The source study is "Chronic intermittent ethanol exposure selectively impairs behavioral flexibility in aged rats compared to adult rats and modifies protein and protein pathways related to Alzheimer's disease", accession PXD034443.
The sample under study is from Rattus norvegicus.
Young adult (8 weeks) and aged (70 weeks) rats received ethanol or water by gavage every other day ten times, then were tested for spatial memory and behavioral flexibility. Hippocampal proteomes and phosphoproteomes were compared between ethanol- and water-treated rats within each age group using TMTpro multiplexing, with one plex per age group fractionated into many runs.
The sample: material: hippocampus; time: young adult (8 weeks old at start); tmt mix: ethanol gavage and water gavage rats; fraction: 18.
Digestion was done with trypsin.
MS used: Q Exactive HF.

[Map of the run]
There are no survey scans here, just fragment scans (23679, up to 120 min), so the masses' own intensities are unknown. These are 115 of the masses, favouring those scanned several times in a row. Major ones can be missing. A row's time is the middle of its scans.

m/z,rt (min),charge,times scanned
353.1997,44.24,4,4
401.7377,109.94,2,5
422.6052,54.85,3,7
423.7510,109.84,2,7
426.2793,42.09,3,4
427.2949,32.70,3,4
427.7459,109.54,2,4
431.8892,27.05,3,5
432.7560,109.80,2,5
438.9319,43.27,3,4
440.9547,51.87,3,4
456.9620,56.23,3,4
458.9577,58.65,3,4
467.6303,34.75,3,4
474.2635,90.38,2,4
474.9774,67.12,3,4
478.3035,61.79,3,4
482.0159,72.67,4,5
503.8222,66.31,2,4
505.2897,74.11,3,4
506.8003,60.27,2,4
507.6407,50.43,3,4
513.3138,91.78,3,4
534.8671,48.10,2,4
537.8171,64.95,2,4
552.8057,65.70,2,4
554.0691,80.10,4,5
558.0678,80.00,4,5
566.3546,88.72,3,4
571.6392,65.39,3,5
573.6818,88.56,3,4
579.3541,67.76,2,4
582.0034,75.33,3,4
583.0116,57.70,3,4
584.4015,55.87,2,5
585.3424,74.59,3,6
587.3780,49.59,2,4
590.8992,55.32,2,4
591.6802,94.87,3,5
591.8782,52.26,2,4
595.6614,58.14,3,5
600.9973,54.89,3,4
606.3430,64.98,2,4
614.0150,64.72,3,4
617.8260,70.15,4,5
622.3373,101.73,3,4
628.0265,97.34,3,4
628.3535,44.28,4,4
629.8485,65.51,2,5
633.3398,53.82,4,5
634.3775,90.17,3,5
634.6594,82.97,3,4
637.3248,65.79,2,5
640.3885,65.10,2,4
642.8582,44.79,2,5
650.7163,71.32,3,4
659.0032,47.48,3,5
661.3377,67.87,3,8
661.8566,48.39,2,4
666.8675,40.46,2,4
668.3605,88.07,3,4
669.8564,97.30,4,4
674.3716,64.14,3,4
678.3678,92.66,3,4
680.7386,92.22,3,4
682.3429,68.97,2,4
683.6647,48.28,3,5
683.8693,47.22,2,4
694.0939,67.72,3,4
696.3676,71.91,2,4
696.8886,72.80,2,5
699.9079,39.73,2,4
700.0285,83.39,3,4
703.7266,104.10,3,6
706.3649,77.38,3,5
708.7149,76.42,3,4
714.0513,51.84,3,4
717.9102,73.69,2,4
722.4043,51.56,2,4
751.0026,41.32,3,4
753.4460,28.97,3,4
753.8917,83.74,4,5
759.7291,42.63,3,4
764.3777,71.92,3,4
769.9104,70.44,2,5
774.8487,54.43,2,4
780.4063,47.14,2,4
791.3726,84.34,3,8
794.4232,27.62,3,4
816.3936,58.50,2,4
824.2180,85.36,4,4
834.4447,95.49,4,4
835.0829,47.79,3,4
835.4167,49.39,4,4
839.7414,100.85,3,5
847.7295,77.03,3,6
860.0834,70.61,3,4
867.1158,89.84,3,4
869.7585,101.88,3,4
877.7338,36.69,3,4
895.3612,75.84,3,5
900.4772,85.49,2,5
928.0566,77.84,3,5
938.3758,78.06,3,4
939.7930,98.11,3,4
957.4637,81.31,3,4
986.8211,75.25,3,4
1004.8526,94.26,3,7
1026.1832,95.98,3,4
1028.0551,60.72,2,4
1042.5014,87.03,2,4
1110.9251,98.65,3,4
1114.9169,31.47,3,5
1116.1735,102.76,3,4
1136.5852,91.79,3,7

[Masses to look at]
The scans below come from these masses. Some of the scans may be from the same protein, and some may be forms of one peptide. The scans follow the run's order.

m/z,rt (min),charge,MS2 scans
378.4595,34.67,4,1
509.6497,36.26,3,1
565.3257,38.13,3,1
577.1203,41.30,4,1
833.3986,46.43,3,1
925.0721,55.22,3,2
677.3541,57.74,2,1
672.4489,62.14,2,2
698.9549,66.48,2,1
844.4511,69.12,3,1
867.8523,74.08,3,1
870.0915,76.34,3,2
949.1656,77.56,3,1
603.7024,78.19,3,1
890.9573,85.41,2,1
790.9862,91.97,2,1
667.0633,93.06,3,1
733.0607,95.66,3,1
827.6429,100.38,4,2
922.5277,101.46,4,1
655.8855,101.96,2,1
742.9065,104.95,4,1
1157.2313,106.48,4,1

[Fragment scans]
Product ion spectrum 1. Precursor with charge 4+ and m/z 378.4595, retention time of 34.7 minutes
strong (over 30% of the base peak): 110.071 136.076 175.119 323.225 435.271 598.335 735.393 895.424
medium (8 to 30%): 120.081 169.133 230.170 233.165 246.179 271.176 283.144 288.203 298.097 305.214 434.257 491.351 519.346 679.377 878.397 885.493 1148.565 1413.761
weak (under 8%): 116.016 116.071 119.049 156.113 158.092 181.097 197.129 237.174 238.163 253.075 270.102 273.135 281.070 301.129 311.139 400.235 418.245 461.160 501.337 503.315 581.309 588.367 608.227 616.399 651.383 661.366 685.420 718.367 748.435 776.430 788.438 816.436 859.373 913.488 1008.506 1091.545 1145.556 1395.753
Assignments: y1 = 175.119, y2 = 288.203, y3 = 435.271, y4 = 598.335, y5 = 735.393, y6 = 895.424, y7 = 1008.506, b2 = 503.315, b3 = 616.399, b4 = 776.430, b5 = 913.488, y1-17 = 158.092, y2-17 = 271.176, y3-17 = 418.245, y4-17 = 581.309, y5-17 = 718.367, y6-17 = 878.397, y8-18 = 1091.545, a4 = 748.435, a5 = 885.493, C(cam)H-28 internal = 270.102, HY-28 internal = 273.135, YF-28 internal = 283.144, C(cam)H internal = 298.097, HY internal = 301.129, YF internal = 311.139, C(cam)HY internal = 461.160, C(cam)HYF internal = 608.227, immonium H = 110.071, immonium F = 120.081, immonium Y = 136.076, intact tag = 305.214
Assignment: (tmtpro)-PTIC(cam)HYFIR
Reliability: 99%
Alternative assignments: none close

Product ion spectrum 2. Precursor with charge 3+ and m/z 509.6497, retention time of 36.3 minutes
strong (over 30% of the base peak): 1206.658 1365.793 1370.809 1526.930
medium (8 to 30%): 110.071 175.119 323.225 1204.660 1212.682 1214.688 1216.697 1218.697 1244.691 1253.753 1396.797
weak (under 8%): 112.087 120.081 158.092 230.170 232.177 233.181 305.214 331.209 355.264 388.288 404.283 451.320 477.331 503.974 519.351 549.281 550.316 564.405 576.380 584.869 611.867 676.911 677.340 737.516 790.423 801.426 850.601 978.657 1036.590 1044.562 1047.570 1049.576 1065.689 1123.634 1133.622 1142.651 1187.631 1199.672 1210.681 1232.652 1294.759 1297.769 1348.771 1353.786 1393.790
Assignments: y1 = 175.119, y3 = 331.209, y5 = 549.281, y6 = 677.340, y7 = 790.423, b1 = 737.516, b2 = 850.601, b3 = 978.657, b4 = 1065.689, b6 = 1253.753, b7^2 = 676.911, y1-17 = 158.092, p-17^3 = 503.974, p = 1526.930, immonium R-17 = 112.087, intact tag = 305.214
Assignment: (tmtpro)-K(tmtpro)IQSMGVR
Reliability: 90%
Alternative assignments: none close

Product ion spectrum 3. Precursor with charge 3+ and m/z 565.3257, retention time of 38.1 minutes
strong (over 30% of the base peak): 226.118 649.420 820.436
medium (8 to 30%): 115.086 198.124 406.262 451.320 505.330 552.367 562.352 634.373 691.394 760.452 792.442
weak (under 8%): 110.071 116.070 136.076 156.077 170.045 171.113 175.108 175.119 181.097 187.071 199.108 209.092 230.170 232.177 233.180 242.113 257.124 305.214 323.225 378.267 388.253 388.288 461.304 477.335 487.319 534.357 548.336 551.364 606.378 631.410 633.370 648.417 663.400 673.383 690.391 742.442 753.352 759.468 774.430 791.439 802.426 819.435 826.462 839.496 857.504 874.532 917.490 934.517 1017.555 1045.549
Assignments: y1 = 451.320, y2 = 552.367, y3 = 649.420, y5 = 874.532, b1 = 406.262, b2 = 505.330, b3 = 634.373, b4 = 691.394, b5 = 820.436, b6 = 917.490, b7 = 1045.549, y2-18 = 534.357, y3-18 = 631.410, y4-18 = 759.468, y4-17 = 760.452, y5-17 = 857.504, b2-18 = 487.319, b4-18 = 673.383, b5-18 = 802.426, a1 = 378.267, a2 = 477.335, a3 = 606.378, a4 = 663.400, a5 = 792.442, a7 = 1017.555, PT-28 internal = 171.113, PT-18 internal = 181.097, EG internal = 187.071, PQ-28 internal = 198.124, PT internal = 199.108, PQ internal = 226.118, intact tag = 305.214
Assignment: (tmtpro)-TVEGEPQPTK(tmtpro)
Reliability: 99%
Alternative assignments: none close

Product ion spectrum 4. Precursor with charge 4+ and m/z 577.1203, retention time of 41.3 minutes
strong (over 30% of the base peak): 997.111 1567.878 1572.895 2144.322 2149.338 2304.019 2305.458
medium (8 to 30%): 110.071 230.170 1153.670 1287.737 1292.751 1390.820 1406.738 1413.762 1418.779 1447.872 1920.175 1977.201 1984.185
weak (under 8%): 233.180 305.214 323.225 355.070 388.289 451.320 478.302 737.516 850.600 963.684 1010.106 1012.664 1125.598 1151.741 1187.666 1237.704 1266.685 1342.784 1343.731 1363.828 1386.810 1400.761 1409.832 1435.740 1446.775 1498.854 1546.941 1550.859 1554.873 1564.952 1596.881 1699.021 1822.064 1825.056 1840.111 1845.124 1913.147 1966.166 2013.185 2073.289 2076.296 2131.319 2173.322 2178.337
Assignments: y1 = 451.320, y3 = 1012.664, y6 = 1342.784, b1 = 737.516, b2 = 850.600, b3 = 963.684, p = 2305.458, intact tag = 305.214
Assignment: (tmtpro)-K(tmtpro)LINTDK(tmtpro)EK(tmtpro)
Reliability: 90%
Alternative assignments: none close

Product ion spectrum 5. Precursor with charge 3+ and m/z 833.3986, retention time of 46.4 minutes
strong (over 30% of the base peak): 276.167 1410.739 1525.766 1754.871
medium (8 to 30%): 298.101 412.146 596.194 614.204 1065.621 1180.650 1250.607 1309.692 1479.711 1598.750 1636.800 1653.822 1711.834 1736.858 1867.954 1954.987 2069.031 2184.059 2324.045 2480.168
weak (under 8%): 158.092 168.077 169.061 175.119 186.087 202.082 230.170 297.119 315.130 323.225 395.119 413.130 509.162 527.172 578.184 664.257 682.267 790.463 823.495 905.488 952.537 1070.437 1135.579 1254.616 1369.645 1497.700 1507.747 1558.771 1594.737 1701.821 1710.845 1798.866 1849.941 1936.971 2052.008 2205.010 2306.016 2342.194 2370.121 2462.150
Assignments: y1 = 175.119, y2 = 276.167, y4 = 823.495, y5 = 952.537, y6 = 1065.621, y7 = 1180.650, y8 = 1309.692, y9 = 1410.739, y10 = 1525.766, y11 = 1653.822, y12 = 1754.871, y13 = 1867.954, y14 = 1954.987, y15 = 2069.031, y16 = 2184.059, y18 = 2370.121, b2 = 186.087, b3 = 315.130, y10-18 = 1507.747, y11-17 = 1636.800, y12-18 = 1736.858, y13-18 = 1849.941, y14-18 = 1936.971, y15-17 = 2052.008, b2-18 = 168.077, b2-17 = 169.061, b3-18 = 297.119, b3-17 = 298.101, b4-18 = 412.146, b4-17 = 413.130, b5-17 = 527.172, b6-17 = 614.204, b10-18 = 1070.437, b17-18 = 2205.010, a2 = 158.092, NS internal = 202.082, DLEK(tmtpro) internal = 790.463
Assignment: QGEDNSITQDTEDLEK(tmtpro)DTR
Reliability: 99%
Alternative assignments: none close

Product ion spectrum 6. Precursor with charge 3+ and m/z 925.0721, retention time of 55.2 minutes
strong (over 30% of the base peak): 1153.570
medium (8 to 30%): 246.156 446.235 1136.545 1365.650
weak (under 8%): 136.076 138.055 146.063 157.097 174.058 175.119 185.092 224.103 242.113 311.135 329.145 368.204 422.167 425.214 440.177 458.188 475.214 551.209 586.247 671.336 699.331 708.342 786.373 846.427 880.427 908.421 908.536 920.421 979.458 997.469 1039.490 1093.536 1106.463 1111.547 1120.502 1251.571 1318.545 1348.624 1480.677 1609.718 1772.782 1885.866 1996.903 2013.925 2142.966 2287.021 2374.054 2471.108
Assignments: y1 = 175.119, y2 = 246.156, y4 = 446.235, y7 = 786.373, y11 = 1153.570, y13 = 1365.650, y14 = 1480.677, y15 = 1609.718, y16 = 1772.782, y17 = 1885.866, y18 = 2013.925, y19 = 2142.966, y21 = 2287.021, y22 = 2374.054, y23 = 2471.108, b1 = 174.058, y10-17 = 1039.490, y11-17 = 1136.545, y12-17 = 1251.571, y13-17 = 1348.624, y18-17 = 1996.903, a1 = 146.063, PS-28 internal = 157.097, PS internal = 185.092, PSG-18 internal = 224.103, PSG internal = 242.113, PSGS internal = 329.145, PGGR internal = 368.204, PSGSE internal = 458.188, PSGSEQ internal = 586.247, immonium Y = 136.076
Assignment: (ac)-MEPSGSEQLYEDPDPGGRPQDAEAR
Reliability: 99%
Alternative assignments: none close

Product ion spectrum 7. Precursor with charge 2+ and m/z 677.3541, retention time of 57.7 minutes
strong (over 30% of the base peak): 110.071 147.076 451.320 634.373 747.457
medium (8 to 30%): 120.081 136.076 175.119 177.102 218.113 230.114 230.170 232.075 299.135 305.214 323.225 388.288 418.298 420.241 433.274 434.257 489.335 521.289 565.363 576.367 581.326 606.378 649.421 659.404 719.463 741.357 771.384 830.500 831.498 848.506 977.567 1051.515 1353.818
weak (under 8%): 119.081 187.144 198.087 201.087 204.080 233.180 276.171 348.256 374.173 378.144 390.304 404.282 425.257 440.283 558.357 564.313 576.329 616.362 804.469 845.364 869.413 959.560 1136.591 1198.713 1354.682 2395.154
Assignments: y1 = 147.076, y2 = 218.113, y3 = 378.144, b1 = 420.241, b2 = 521.289, b3 = 634.373, b4 = 747.457, b5 = 848.506, b7 = 1136.591, y2-17 = 201.087, b3-18 = 616.362, b5-18 = 830.500, a3 = 606.378, a4 = 719.463, intact tag = 305.214
Assignment: (tmtpro)-DTLITQC(cam)AQ
Reliability: 99%
Alternative assignments: none close

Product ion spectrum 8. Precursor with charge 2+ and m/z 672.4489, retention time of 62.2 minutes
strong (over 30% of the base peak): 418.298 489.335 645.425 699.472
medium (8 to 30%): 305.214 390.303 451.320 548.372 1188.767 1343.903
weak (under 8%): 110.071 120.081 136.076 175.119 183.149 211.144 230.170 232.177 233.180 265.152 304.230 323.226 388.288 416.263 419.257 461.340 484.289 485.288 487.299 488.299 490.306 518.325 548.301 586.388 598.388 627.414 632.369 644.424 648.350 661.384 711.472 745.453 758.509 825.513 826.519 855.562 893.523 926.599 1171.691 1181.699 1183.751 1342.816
Assignments: y1 = 451.320, y2 = 548.372, y3 = 645.425, y4 = 758.509, y5 = 855.562, y6 = 926.599, b1 = 418.298, b2 = 489.335, b3 = 586.388, b4 = 699.472, y3-18 = 627.414, a1 = 390.303, a2 = 461.340, PI-28 internal = 183.149, PI internal = 211.144, intact tag = 305.214
Assignment: (tmtpro)-LAPIPPK(tmtpro)
Reliability: 99%
Alternative assignments: none close

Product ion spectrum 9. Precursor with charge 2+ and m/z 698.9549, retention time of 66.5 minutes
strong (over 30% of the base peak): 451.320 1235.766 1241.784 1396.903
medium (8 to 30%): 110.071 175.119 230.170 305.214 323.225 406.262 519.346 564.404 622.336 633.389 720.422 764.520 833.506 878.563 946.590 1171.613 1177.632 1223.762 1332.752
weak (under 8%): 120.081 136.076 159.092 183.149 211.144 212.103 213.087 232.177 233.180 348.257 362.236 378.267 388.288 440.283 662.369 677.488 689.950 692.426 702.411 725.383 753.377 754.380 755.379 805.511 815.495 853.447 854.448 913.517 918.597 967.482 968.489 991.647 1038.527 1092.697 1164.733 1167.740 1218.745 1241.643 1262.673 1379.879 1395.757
Assignments: y1 = 451.320, y2 = 564.404, y3 = 677.488, y4 = 764.520, y5 = 878.563, y6 = 991.647, b1 = 406.262, b2 = 519.346, b3 = 633.389, b4 = 720.422, b5 = 833.506, b6 = 946.590, b4-18 = 702.411, b5-18 = 815.495, a1 = 378.267, a4 = 692.426, a5 = 805.511, a6 = 918.597, p-18^2 = 689.950, p = 1396.903, intact tag = 305.214
Assignment: (tmtpro)-TLNSLIK(tmtpro)
Reliability: 90%
Alternative assignments: (tmtpro)-TINSLIK(tmtpro), probability 10%

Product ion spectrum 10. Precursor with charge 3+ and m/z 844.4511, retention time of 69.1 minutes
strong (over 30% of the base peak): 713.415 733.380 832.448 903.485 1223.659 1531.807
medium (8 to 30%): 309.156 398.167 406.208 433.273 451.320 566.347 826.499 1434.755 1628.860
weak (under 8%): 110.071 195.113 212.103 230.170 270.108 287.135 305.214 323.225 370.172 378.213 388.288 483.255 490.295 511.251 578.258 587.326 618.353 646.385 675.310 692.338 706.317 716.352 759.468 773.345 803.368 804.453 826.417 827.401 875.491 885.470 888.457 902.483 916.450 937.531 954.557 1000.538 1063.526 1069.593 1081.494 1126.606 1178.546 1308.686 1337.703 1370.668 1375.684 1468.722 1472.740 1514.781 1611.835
Assignments: y1 = 451.320, y2 = 566.347, y3 = 713.415, y4 = 826.499, y5 = 954.557, y6 = 1069.593, y7 = 1126.606, y8 = 1223.659, y9 = 1337.703, y10 = 1434.755, y11 = 1531.807, y12 = 1628.860, b1 = 433.273, b2 = 490.295, b3 = 618.353, b4 = 733.380, b5 = 832.448, b6 = 903.485, b7 = 1000.538, b10 = 1308.686, y5-17 = 937.531, y11-17 = 1514.781, y12-17 = 1611.835, b4-17 = 716.352, b6-18 = 885.470, a5 = 804.453, a6 = 875.491, PP internal = 195.113, PN internal = 212.103, PGD internal = 270.108, PPN internal = 309.156, PGDQ internal = 398.167, PPPN internal = 406.208, PGDQI internal = 511.251, PPNPGD internal = 578.258, intact tag = 305.214
Assignment: (tmtpro)-QGQDVAPPPNPGDQIFN(deam)K(tmtpro)
Reliability: 99%
Alternative assignments: none close

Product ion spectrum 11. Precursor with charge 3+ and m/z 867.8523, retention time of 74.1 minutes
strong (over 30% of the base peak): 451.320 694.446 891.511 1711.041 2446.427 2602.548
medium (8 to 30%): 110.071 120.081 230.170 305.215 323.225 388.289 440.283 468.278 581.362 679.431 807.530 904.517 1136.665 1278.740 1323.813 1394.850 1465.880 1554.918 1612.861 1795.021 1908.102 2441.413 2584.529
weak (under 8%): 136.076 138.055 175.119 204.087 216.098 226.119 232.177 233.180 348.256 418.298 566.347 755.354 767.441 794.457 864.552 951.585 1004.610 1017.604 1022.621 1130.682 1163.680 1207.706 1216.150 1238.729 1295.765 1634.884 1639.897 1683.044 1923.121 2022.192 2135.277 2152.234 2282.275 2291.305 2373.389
Assignments: y1 = 451.320, y2 = 566.347, y3 = 679.431, y4 = 794.457, y5 = 891.511, y6 = 1323.813, y7 = 1394.850, y8 = 1465.880, y12 = 1795.021, y13 = 1908.102, b1 = 468.278, b2 = 581.362, b3 = 694.446, b4 = 807.530, b5 = 864.552, b6 = 951.585, b7 = 1022.621, b8 = 1136.665, b9 = 1207.706, b10 = 1278.740, b11 = 1711.041, b13 = 1923.121, b7-18 = 1004.610, a1 = 440.283, a11 = 1683.044, GSA internal = 216.098, immonium Y = 136.076, intact tag = 305.215
Assignment: (tmtpro)-YLLIGSANAAK(tmtpro)PDLDK(tmtpro)
Reliability: 99%
Alternative assignments: none close

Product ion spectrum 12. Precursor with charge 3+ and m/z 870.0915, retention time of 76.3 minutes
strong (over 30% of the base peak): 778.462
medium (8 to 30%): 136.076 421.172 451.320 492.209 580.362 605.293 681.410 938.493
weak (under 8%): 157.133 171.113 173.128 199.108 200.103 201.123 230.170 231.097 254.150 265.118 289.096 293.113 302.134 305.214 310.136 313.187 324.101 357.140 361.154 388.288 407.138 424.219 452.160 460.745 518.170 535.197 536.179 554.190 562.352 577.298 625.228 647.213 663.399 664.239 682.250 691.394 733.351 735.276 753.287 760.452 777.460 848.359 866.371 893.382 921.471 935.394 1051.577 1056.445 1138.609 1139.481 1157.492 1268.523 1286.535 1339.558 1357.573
Assignments: y1 = 451.320, y2 = 580.362, y3 = 681.410, y4 = 778.462, y5 = 938.493, y6 = 1051.577, y7 = 1138.609, b2 = 293.113, b3 = 421.172, b4 = 492.209, b5 = 605.293, b6 = 733.351, b7 = 893.382, b8 = 1056.445, b9 = 1157.492, b10 = 1286.535, b11 = 1357.573, y2-18 = 562.352, y3-18 = 663.399, y4-18 = 760.452, y5-17 = 921.471, y5-18^2 = 460.745, b9-18 = 1139.481, b10-18 = 1268.523, b11-18 = 1339.558, a2 = 265.118, a5 = 577.298, PT-28 internal = 171.113, IS-28 internal = 173.128, PT internal = 199.108, QA internal = 200.103, IS internal = 201.123, TE internal = 231.097, QC(cam) internal = 289.096, TEA internal = 302.134, QAI internal = 313.187, C(cam)Y internal = 324.101, SLC(cam) internal = 361.154, QC(cam)Y internal = 452.160, C(cam)YTE internal = 554.190, immonium Y = 136.076, intact tag = 305.214
Assignment: YEQAIQC(cam)YTEAISLC(cam)PTEK(tmtpro)
Reliability: 99%
Alternative assignments: none close

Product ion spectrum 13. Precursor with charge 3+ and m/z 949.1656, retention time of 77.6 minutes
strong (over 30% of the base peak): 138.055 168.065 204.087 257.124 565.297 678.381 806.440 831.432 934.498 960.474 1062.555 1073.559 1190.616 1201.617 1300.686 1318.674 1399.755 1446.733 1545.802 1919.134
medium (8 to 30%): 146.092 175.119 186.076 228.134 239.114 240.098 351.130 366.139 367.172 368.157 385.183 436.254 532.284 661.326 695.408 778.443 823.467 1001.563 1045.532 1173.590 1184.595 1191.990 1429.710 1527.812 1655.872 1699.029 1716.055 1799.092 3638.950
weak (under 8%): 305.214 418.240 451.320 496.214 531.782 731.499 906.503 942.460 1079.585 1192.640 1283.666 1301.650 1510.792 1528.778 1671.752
Assignments: y1 = 175.119, y4 = 418.240, y5 = 532.284, y6 = 661.326, y8 = 831.432, y9 = 960.474, y10 = 1073.559, y11 = 1201.617, y12 = 1300.686, y13 = 1399.755, y14 = 1527.812, y15 = 1655.872, b1 = 436.254, b2 = 565.297, b3 = 678.381, b4 = 806.440, b5 = 934.498, b6 = 1062.555, b7 = 1190.616, b8 = 1318.674, b9 = 1446.733, b10 = 1545.802, y9-18 = 942.460, y11-17 = 1184.595, y12-17 = 1283.666, y14-17 = 1510.792, b6-17 = 1045.532, b7-17 = 1173.590, b8-17 = 1301.650, b9-17 = 1429.710, b10-17 = 1528.778, a4 = 778.443, a5 = 906.503, QV internal = 228.134, QQ internal = 257.124, QQQ internal = 385.183, intact tag = 305.214
Assignment: (tmtpro)-MELQQQQQQVVQLEGLENATAR
Reliability: 99%
Alternative assignments: none close

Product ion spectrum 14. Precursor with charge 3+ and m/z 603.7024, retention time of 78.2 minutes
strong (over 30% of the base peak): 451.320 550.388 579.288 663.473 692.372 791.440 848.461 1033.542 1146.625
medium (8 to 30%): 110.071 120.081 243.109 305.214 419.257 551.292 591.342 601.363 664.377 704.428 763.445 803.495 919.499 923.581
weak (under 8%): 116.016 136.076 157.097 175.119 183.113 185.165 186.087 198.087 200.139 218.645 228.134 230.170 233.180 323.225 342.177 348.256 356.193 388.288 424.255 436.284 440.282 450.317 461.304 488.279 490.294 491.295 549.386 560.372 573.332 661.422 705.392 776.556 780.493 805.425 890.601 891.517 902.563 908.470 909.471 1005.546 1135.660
Assignments: y1 = 451.320, y2 = 550.388, y3 = 663.473, y4 = 776.556, y5 = 890.601, b1 = 419.257, b2 = 579.288, b3 = 692.372, b4 = 791.440, b5 = 848.461, b6 = 919.499, b7 = 1033.542, b8 = 1146.625, a2 = 551.292, a3 = 664.377, a4 = 763.445, a7 = 1005.546, VG internal = 157.097, AN internal = 186.087, NL-28 internal = 200.139, NL internal = 228.134, GAN internal = 243.109, VGAN internal = 342.177, GANL internal = 356.193, intact tag = 305.214
Assignment: (tmtpro)-NC(cam)LVGANLLVK(tmtpro)
Reliability: 99%
Alternative assignments: none close

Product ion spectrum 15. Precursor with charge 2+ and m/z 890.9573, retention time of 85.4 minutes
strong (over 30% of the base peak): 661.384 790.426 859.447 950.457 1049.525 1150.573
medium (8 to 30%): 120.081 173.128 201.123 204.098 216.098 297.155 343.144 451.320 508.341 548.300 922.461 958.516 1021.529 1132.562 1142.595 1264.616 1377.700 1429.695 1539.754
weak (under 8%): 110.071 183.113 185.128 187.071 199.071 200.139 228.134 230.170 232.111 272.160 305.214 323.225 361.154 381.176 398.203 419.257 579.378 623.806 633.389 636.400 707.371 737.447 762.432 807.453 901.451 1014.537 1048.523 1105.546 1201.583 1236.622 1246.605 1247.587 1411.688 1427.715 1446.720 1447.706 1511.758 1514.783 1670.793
Assignments: y2 = 204.098, b1 = 419.257, b2 = 548.300, b3 = 661.384, b4 = 790.426, b5 = 950.457, b6 = 1049.525, b7 = 1150.573, b8 = 1264.616, b9 = 1377.700, y2-17 = 187.071, b7-18 = 1132.562, b8-18 = 1246.605, b8-17 = 1247.587, b10-18 = 1446.720, b10-17 = 1447.706, a3 = 633.389, a4 = 762.432, a5 = 922.461, a6 = 1021.529, a8 = 1236.622, VT-28 internal = 173.128, VT-18 internal = 183.113, LA internal = 185.128, NI-28 internal = 200.139, VT internal = 201.123, TN internal = 216.098, NI internal = 228.134, SLA internal = 272.160, C(cam)VT-18 internal = 343.144, C(cam)VT internal = 361.154, intact tag = 305.214
Assignment: (tmtpro)-NELEC(cam)VTNISLAN
Reliability: 99%
Alternative assignments: none close

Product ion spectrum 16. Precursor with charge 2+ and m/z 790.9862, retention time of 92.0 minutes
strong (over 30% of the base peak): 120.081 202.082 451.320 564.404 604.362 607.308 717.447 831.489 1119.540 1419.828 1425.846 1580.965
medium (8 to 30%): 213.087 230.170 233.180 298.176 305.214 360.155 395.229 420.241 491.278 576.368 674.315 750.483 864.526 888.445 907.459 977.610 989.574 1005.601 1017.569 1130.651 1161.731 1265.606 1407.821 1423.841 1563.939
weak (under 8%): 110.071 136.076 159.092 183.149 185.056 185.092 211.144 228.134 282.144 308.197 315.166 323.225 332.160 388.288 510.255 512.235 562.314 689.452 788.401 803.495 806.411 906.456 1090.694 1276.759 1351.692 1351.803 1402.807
Assignments: y1 = 451.320, y2 = 564.404, y3 = 750.483, y4 = 864.526, y5 = 977.610, y6 = 1090.694, y7 = 1161.731, b1 = 420.241, b2 = 491.278, b3 = 604.362, b4 = 717.447, b5 = 831.489, b6 = 1017.569, b7 = 1130.651, a3 = 576.368, a4 = 689.452, a5 = 803.495, a6 = 989.574, p = 1580.965, immonium W = 159.092, intact tag = 305.214
Assignment: (tmtpro)-DALLNWLK(tmtpro)
Reliability: 99%
Alternative assignments: none close

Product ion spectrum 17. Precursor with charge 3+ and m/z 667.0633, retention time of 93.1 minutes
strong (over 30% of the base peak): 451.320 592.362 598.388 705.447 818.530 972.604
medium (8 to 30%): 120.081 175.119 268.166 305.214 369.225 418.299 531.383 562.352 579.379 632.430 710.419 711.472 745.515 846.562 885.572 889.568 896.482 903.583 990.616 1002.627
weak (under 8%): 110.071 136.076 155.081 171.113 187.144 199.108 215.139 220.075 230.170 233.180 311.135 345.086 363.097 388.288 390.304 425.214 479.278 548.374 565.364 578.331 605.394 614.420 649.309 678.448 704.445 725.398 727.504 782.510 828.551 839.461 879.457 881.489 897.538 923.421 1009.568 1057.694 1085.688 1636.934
Assignments: y1 = 451.320, y2 = 579.379, y3 = 710.419, y4 = 839.461, y5 = 896.482, y6 = 1009.568, b2 = 479.278, b3 = 592.362, b4 = 705.447, b5 = 818.530, b6 = 889.568, b7 = 990.616, y2-17 = 562.352, y5-17 = 879.457, b7-18 = 972.604, b8-18 = 1085.688, LG internal = 171.113, TL-28 internal = 187.144, TL internal = 215.139, intact tag = 305.214
Assignment: (tmtpro)-SSLLLATLGEMQK(tmtpro)
Reliability: 99%
Alternative assignments: none close

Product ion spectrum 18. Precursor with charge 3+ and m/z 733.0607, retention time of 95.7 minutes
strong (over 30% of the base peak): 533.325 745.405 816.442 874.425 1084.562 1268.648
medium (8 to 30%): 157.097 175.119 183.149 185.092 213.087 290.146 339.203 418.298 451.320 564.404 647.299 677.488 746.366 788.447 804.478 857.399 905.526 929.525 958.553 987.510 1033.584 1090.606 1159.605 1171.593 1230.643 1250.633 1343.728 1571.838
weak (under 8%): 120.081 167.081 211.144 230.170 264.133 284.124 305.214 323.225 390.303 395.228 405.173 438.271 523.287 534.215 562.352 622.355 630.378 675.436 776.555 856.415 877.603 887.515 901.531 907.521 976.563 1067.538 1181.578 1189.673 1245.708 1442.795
Assignments: y1 = 175.119, y2 = 290.146, y3 = 405.173, y4 = 534.215, y5 = 647.299, y6 = 746.366, y7 = 874.425, y8 = 987.510, y9 = 1084.562, y10 = 1171.593, y11 = 1268.648, b1 = 418.298, b2 = 533.325, b3 = 630.378, b4 = 745.405, b5 = 816.442, b6 = 929.525, y7-18 = 856.415, y7-17 = 857.399, y9-17 = 1067.538, y11-18 = 1250.633, a1 = 390.303, a5 = 788.447, a6 = 901.531, PS-28 internal = 157.097, PS-18 internal = 167.081, IP-28 internal = 183.149, PS internal = 185.092, IP internal = 211.144, DP internal = 213.087, PDA internal = 284.124, PIQ internal = 339.203, IPSP internal = 395.228, PIQV internal = 438.271, PSPIQ internal = 523.287, PSPIQV internal = 622.355, intact tag = 305.214
Assignment: (tmtpro)-IDPDAIPSPIQVIEDDR
Reliability: 50%
Alternative assignments: (tmtpro)-LDPDAIPSPIQVIEDDR, probability 50%

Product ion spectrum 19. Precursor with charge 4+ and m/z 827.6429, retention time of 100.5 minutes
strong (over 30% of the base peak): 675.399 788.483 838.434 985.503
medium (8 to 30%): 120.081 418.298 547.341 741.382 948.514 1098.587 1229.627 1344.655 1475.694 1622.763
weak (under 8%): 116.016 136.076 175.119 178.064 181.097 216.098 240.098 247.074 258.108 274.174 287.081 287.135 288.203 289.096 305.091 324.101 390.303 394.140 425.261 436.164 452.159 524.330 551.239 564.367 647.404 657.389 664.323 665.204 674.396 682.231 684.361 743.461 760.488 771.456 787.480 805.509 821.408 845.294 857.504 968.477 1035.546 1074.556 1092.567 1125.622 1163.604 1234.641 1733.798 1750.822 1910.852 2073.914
Assignments: y1 = 175.119, y2 = 288.203, y3 = 425.261, y4 = 524.330, y5 = 684.361, y6 = 741.382, y7 = 838.434, y8 = 985.503, y9 = 1098.587, y10 = 1229.627, y11 = 1344.655, y12 = 1475.694, y13 = 1622.763, y14 = 1750.822, y15 = 1910.852, y16 = 2073.914, b1 = 418.298, b2 = 547.341, b3 = 675.399, b4 = 788.483, b5 = 948.514, b6 = 1035.546, b7 = 1092.567, b8 = 1163.604, b9 = 1234.641, y7-17 = 821.408, y8-17 = 968.477, y11-17^2 = 664.323, y14-17 = 1733.798, b3-18 = 657.389, b4-17 = 771.456, b7-18 = 1074.556, a1 = 390.303, a3 = 647.404, a4 = 760.488, SGA internal = 216.098, EQ-18 internal = 240.098, MD internal = 247.074, EQ internal = 258.108, C(cam)SG-18 internal = 287.081, SGAA internal = 287.135, C(cam)Q internal = 289.096, C(cam)SG internal = 305.091, YC(cam) internal = 324.101, FMD internal = 394.140, C(cam)QF internal = 436.164, YC(cam)Q internal = 452.159, PGC(cam)VH internal = 551.239, immonium F = 120.081, immonium Y = 136.076
Assignment: (tmtpro)-IEQLC(cam)SGAAYC(cam)QFMDMLFPGC(cam)VHLR
Reliability: 99%
Alternative assignments: none close

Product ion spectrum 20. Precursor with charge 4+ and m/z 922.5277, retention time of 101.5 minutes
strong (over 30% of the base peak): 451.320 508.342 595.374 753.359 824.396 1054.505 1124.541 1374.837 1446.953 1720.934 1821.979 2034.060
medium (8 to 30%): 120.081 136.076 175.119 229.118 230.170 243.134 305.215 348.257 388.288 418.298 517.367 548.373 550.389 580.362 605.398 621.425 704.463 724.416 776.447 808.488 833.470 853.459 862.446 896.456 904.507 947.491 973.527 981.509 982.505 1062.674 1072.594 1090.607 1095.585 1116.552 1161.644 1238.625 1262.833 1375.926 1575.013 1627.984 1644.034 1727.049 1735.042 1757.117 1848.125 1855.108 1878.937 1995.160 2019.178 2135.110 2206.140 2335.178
Assignments: y1 = 451.320, y2 = 508.342, y3 = 621.425, b6 = 1262.833, b7 = 1375.926, b8 = 1446.953, b9 = 1575.013, b10 = 1735.042, b11 = 1848.125, b12 = 1995.160, b16-17^2 = 1161.644, intact tag = 305.215
Assignment: (tmtpro)-K(tmtpro)LPLTTLAQC(cam)LM(ox)EGSAILGDDTLLGK(tmtpro)
Reliability: 85%
Alternative assignments: none close

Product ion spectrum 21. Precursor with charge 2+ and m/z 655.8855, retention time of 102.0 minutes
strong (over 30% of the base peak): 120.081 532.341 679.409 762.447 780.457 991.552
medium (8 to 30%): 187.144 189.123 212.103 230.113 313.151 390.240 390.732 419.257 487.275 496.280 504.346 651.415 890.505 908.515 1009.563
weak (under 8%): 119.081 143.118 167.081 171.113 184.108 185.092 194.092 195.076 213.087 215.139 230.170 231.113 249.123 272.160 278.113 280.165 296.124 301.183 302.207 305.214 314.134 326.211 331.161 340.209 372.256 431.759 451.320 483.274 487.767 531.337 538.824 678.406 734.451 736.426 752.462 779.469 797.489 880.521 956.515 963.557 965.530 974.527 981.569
Assignments: y2 = 189.123, y3 = 302.207, b1 = 419.257, b2 = 532.341, b3 = 679.409, b4 = 780.457, b5 = 908.515, b6 = 1009.563, y2-18 = 171.113, b4-18 = 762.447, b5-18 = 890.505, b6-18 = 991.552, a2 = 504.346, a3 = 651.415, a4 = 752.462, a5 = 880.521, a6 = 981.569, TL-28 internal = 187.144, TQ-18 internal = 212.103, TL internal = 215.139, TQ internal = 230.113, FT-18 internal = 231.113, FT internal = 249.123, TLG internal = 272.160, TQT-18 internal = 313.151, TQT internal = 331.161, immonium F = 120.081, intact tag = 305.214
Assignment: (tmtpro)-NLFTQTLGL
Reliability: 99%
Alternative assignments: none close

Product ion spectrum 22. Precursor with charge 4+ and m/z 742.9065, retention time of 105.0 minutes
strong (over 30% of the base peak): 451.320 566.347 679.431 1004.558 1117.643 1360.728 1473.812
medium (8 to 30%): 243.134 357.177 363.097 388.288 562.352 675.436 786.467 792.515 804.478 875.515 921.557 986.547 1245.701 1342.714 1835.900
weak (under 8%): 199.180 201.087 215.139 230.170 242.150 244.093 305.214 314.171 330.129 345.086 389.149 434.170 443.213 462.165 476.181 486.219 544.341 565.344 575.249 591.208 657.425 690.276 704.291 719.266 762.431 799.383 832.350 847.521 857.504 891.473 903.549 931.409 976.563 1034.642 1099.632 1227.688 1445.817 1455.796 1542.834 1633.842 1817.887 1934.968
Assignments: y1 = 451.320, y2 = 566.347, y3 = 679.431, y4 = 792.515, y5 = 921.557, y6 = 1034.642, b2 = 562.352, b3 = 675.436, b4 = 804.478, b5 = 875.515, b6 = 1004.558, b7 = 1117.643, b8 = 1245.701, b9 = 1360.728, b10 = 1473.812, b11 = 1633.842, b13 = 1835.900, b14 = 1934.968, y5-18 = 903.549, b2-18 = 544.341, b3-18 = 657.425, b4-18 = 786.467, b5-18 = 857.504, b6-18 = 986.547, b7-18 = 1099.632, b8-18 = 1227.688, b9-18 = 1342.714, b10-18 = 1455.796, b13-18 = 1817.887, a5 = 847.521, a6 = 976.563, a10 = 1445.817, EA internal = 201.087, IE-28 internal = 215.139, LQ internal = 242.150, IE internal = 243.134, QD internal = 244.093, IEA internal = 314.171, EAE internal = 330.129, C(cam)SD-18 internal = 345.086, LQD internal = 357.177, C(cam)SD internal = 363.097, DIC(cam) internal = 389.149, IEAE internal = 443.213, C(cam)SDV internal = 462.165, DIC(cam)S internal = 476.181, ELQD internal = 486.219, intact tag = 305.214
Assignment: EK(tmtpro)IEAELQDIC(cam)SDVLELLDK(tmtpro)
Reliability: 99%
Alternative assignments: none close

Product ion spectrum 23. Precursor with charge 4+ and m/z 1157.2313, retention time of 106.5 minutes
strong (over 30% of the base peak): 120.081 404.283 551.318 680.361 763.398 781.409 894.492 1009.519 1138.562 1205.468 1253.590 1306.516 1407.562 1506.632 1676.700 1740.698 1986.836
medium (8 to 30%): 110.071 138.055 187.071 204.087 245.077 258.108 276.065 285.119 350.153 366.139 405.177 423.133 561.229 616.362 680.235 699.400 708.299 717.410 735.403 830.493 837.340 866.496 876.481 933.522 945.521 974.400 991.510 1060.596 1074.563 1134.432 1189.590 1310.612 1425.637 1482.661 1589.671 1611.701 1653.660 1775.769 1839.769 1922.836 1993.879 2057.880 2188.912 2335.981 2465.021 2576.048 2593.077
Assignments: y2 = 285.119, y4 = 561.229, y5 = 708.299, y6 = 837.340, y7 = 974.400, y8 = 1134.432, y9 = 1205.468, y10 = 1306.516, y11 = 1407.562, y12 = 1506.632, y13 = 1653.660, y14 = 1740.698, y15 = 1839.769, y16 = 1986.836, y17 = 2057.880, y18 = 2188.912, y19 = 2335.981, y20 = 2465.021, y21 = 2593.077, b1 = 404.283, b2 = 551.318, b3 = 680.361, b4 = 781.409, b5 = 894.492, b6 = 1009.519, b7 = 1138.562, b8 = 1253.590, b9 = 1310.612, b10 = 1425.637, b11 = 1482.661, b12 = 1611.701, y13-64 = 1589.671, y14-64 = 1676.700, y15-64 = 1775.769, y16-64 = 1922.836, y17-64 = 1993.879, y21-17 = 2576.048, b3-64 = 616.362, b4-64 = 717.410, b4-18 = 763.398, b5-64 = 830.493, b5-18 = 876.481, b6-64 = 945.521, b6-18 = 991.510, b7-64 = 1074.563, b8-64 = 1189.590, a5 = 866.496, GE internal = 187.071, DE internal = 245.077, QE internal = 258.108, C(cam)D internal = 276.065, FMA internal = 350.153, FQE internal = 405.177, C(cam)DF internal = 423.133, immonium H = 110.071, immonium F = 120.081
Assignment: (tmtpro)-VM(ox)ETLDEDGDGEC(cam)DFQEFMAFVSM(ox)VTTAC(cam)HEFFEHE
Reliability: 99%
Alternative assignments: none close

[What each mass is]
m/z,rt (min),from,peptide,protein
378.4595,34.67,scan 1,(tmtpro)-PTIC(cam)HYFIR,Sirt2
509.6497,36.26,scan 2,(tmtpro)-K(tmtpro)IQSMGVR,Arhgap44
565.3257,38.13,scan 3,(tmtpro)-TVEGEPQPTK(tmtpro),Pikfyve
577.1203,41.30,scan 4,(tmtpro)-K(tmtpro)LINTDK(tmtpro)EK(tmtpro),Sec24c
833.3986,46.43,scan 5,QGEDNSITQDTEDLEK(tmtpro)DTR,Mtdh
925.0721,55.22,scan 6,(ac)-MEPSGSEQLYEDPDPGGRPQDAEAR,Tmcc1
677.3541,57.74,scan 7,(tmtpro)-DTLITQC(cam)AQ,Sec24c
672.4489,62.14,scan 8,(tmtpro)-LAPIPPK(tmtpro),Arhgap44
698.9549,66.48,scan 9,(tmtpro)-TLNSLIK(tmtpro),Pik3cb (or a close relative)
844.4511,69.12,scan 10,(tmtpro)-QGQDVAPPPNPGDQIFN(deam)K(tmtpro),Mapre3
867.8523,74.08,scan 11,(tmtpro)-YLLIGSANAAK(tmtpro)PDLDK(tmtpro),Tomm70
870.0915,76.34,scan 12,YEQAIQC(cam)YTEAISLC(cam)PTEK(tmtpro),Tomm70
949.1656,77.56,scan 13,(tmtpro)-MELQQQQQQVVQLEGLENATAR,Tmcc1
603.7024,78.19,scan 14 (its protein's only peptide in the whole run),(tmtpro)-NC(cam)LVGANLLVK(tmtpro),Ntrk3 (rests on one peptide)
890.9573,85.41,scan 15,(tmtpro)-NELEC(cam)VTNISLAN,Wasf1
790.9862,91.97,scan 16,(tmtpro)-DALLNWLK(tmtpro),Pik3cb
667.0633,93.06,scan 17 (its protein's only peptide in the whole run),(tmtpro)-SSLLLATLGEMQK(tmtpro),Abcc8 (rests on one peptide)
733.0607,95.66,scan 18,(tmtpro)-IDPDAIPSPIQVIEDDR (I or L uncertain),Sec24c
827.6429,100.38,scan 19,(tmtpro)-IEQLC(cam)SGAAYC(cam)QFMDMLFPGC(cam)VHLR,Mapre3
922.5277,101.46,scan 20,(tmtpro)-K(tmtpro)LPLTTLAQC(cam)LM(ox)EGSAILGDDTLLGK(tmtpro),Arhgap44
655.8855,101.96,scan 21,(tmtpro)-NLFTQTLGL,Sirt2
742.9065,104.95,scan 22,EK(tmtpro)IEAELQDIC(cam)SDVLELLDK(tmtpro),Ywhab
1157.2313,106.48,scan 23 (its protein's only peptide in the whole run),(tmtpro)-VM(ox)ETLDEDGDGEC(cam)DFQEFMAFVSM(ox)VTTAC(cam)HEFFEHE,S100b (rests on one peptide)

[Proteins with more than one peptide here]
- Scans 1 and 21: 2 peptides of NAD-dependent protein deacetylase sirtuin-2 (Sirt2, Q5RJQ4). These scans cover residues 6-14 and 108-116 of its 350 residues.
- Scans 2, 8 and 20: 3 peptides of Rho GTPase-activating protein 44 (Arhgap44, F1LQX4). These scans cover residues 68-93, 511-518 and 647-653 of its 814 residues.
- Scans 4, 7 and 18: 3 peptides of SEC24 homolog C, COPII coat complex component (Sec24c, A0A0G2K626). These scans cover residues 345-361, 686-694 and 893-901 of its 1118 residues.
- Scans 6 and 13: 2 peptides of Transmembrane and coiled-coil domain family 1 (Tmcc1, D3ZH14). These scans cover residues 1-25 and 602-623 of its 693 residues.
- Scans 9 and 16: 2 peptides of Phosphatidylinositol 4,5-bisphosphate 3-kinase catalytic subunit beta isoform (Pik3cb, Q9Z1L0). These scans cover residues 721-727 and 879-886 of its 1070 residues. 1 of the peptides could also come from a close relative.
- Scans 10 and 19: 2 peptides of Microtubule-associated protein RP/EB family member 3 (Mapre3, Q5XIT1). These scans cover residues 35-59 and 131-148 of its 281 residues.
- Scans 11 and 12: 2 peptides of Mitochondrial import receptor subunit TOM70 (Tomm70, Q75Q39). These scans cover residues 132-150 and 341-356 of its 610 residues.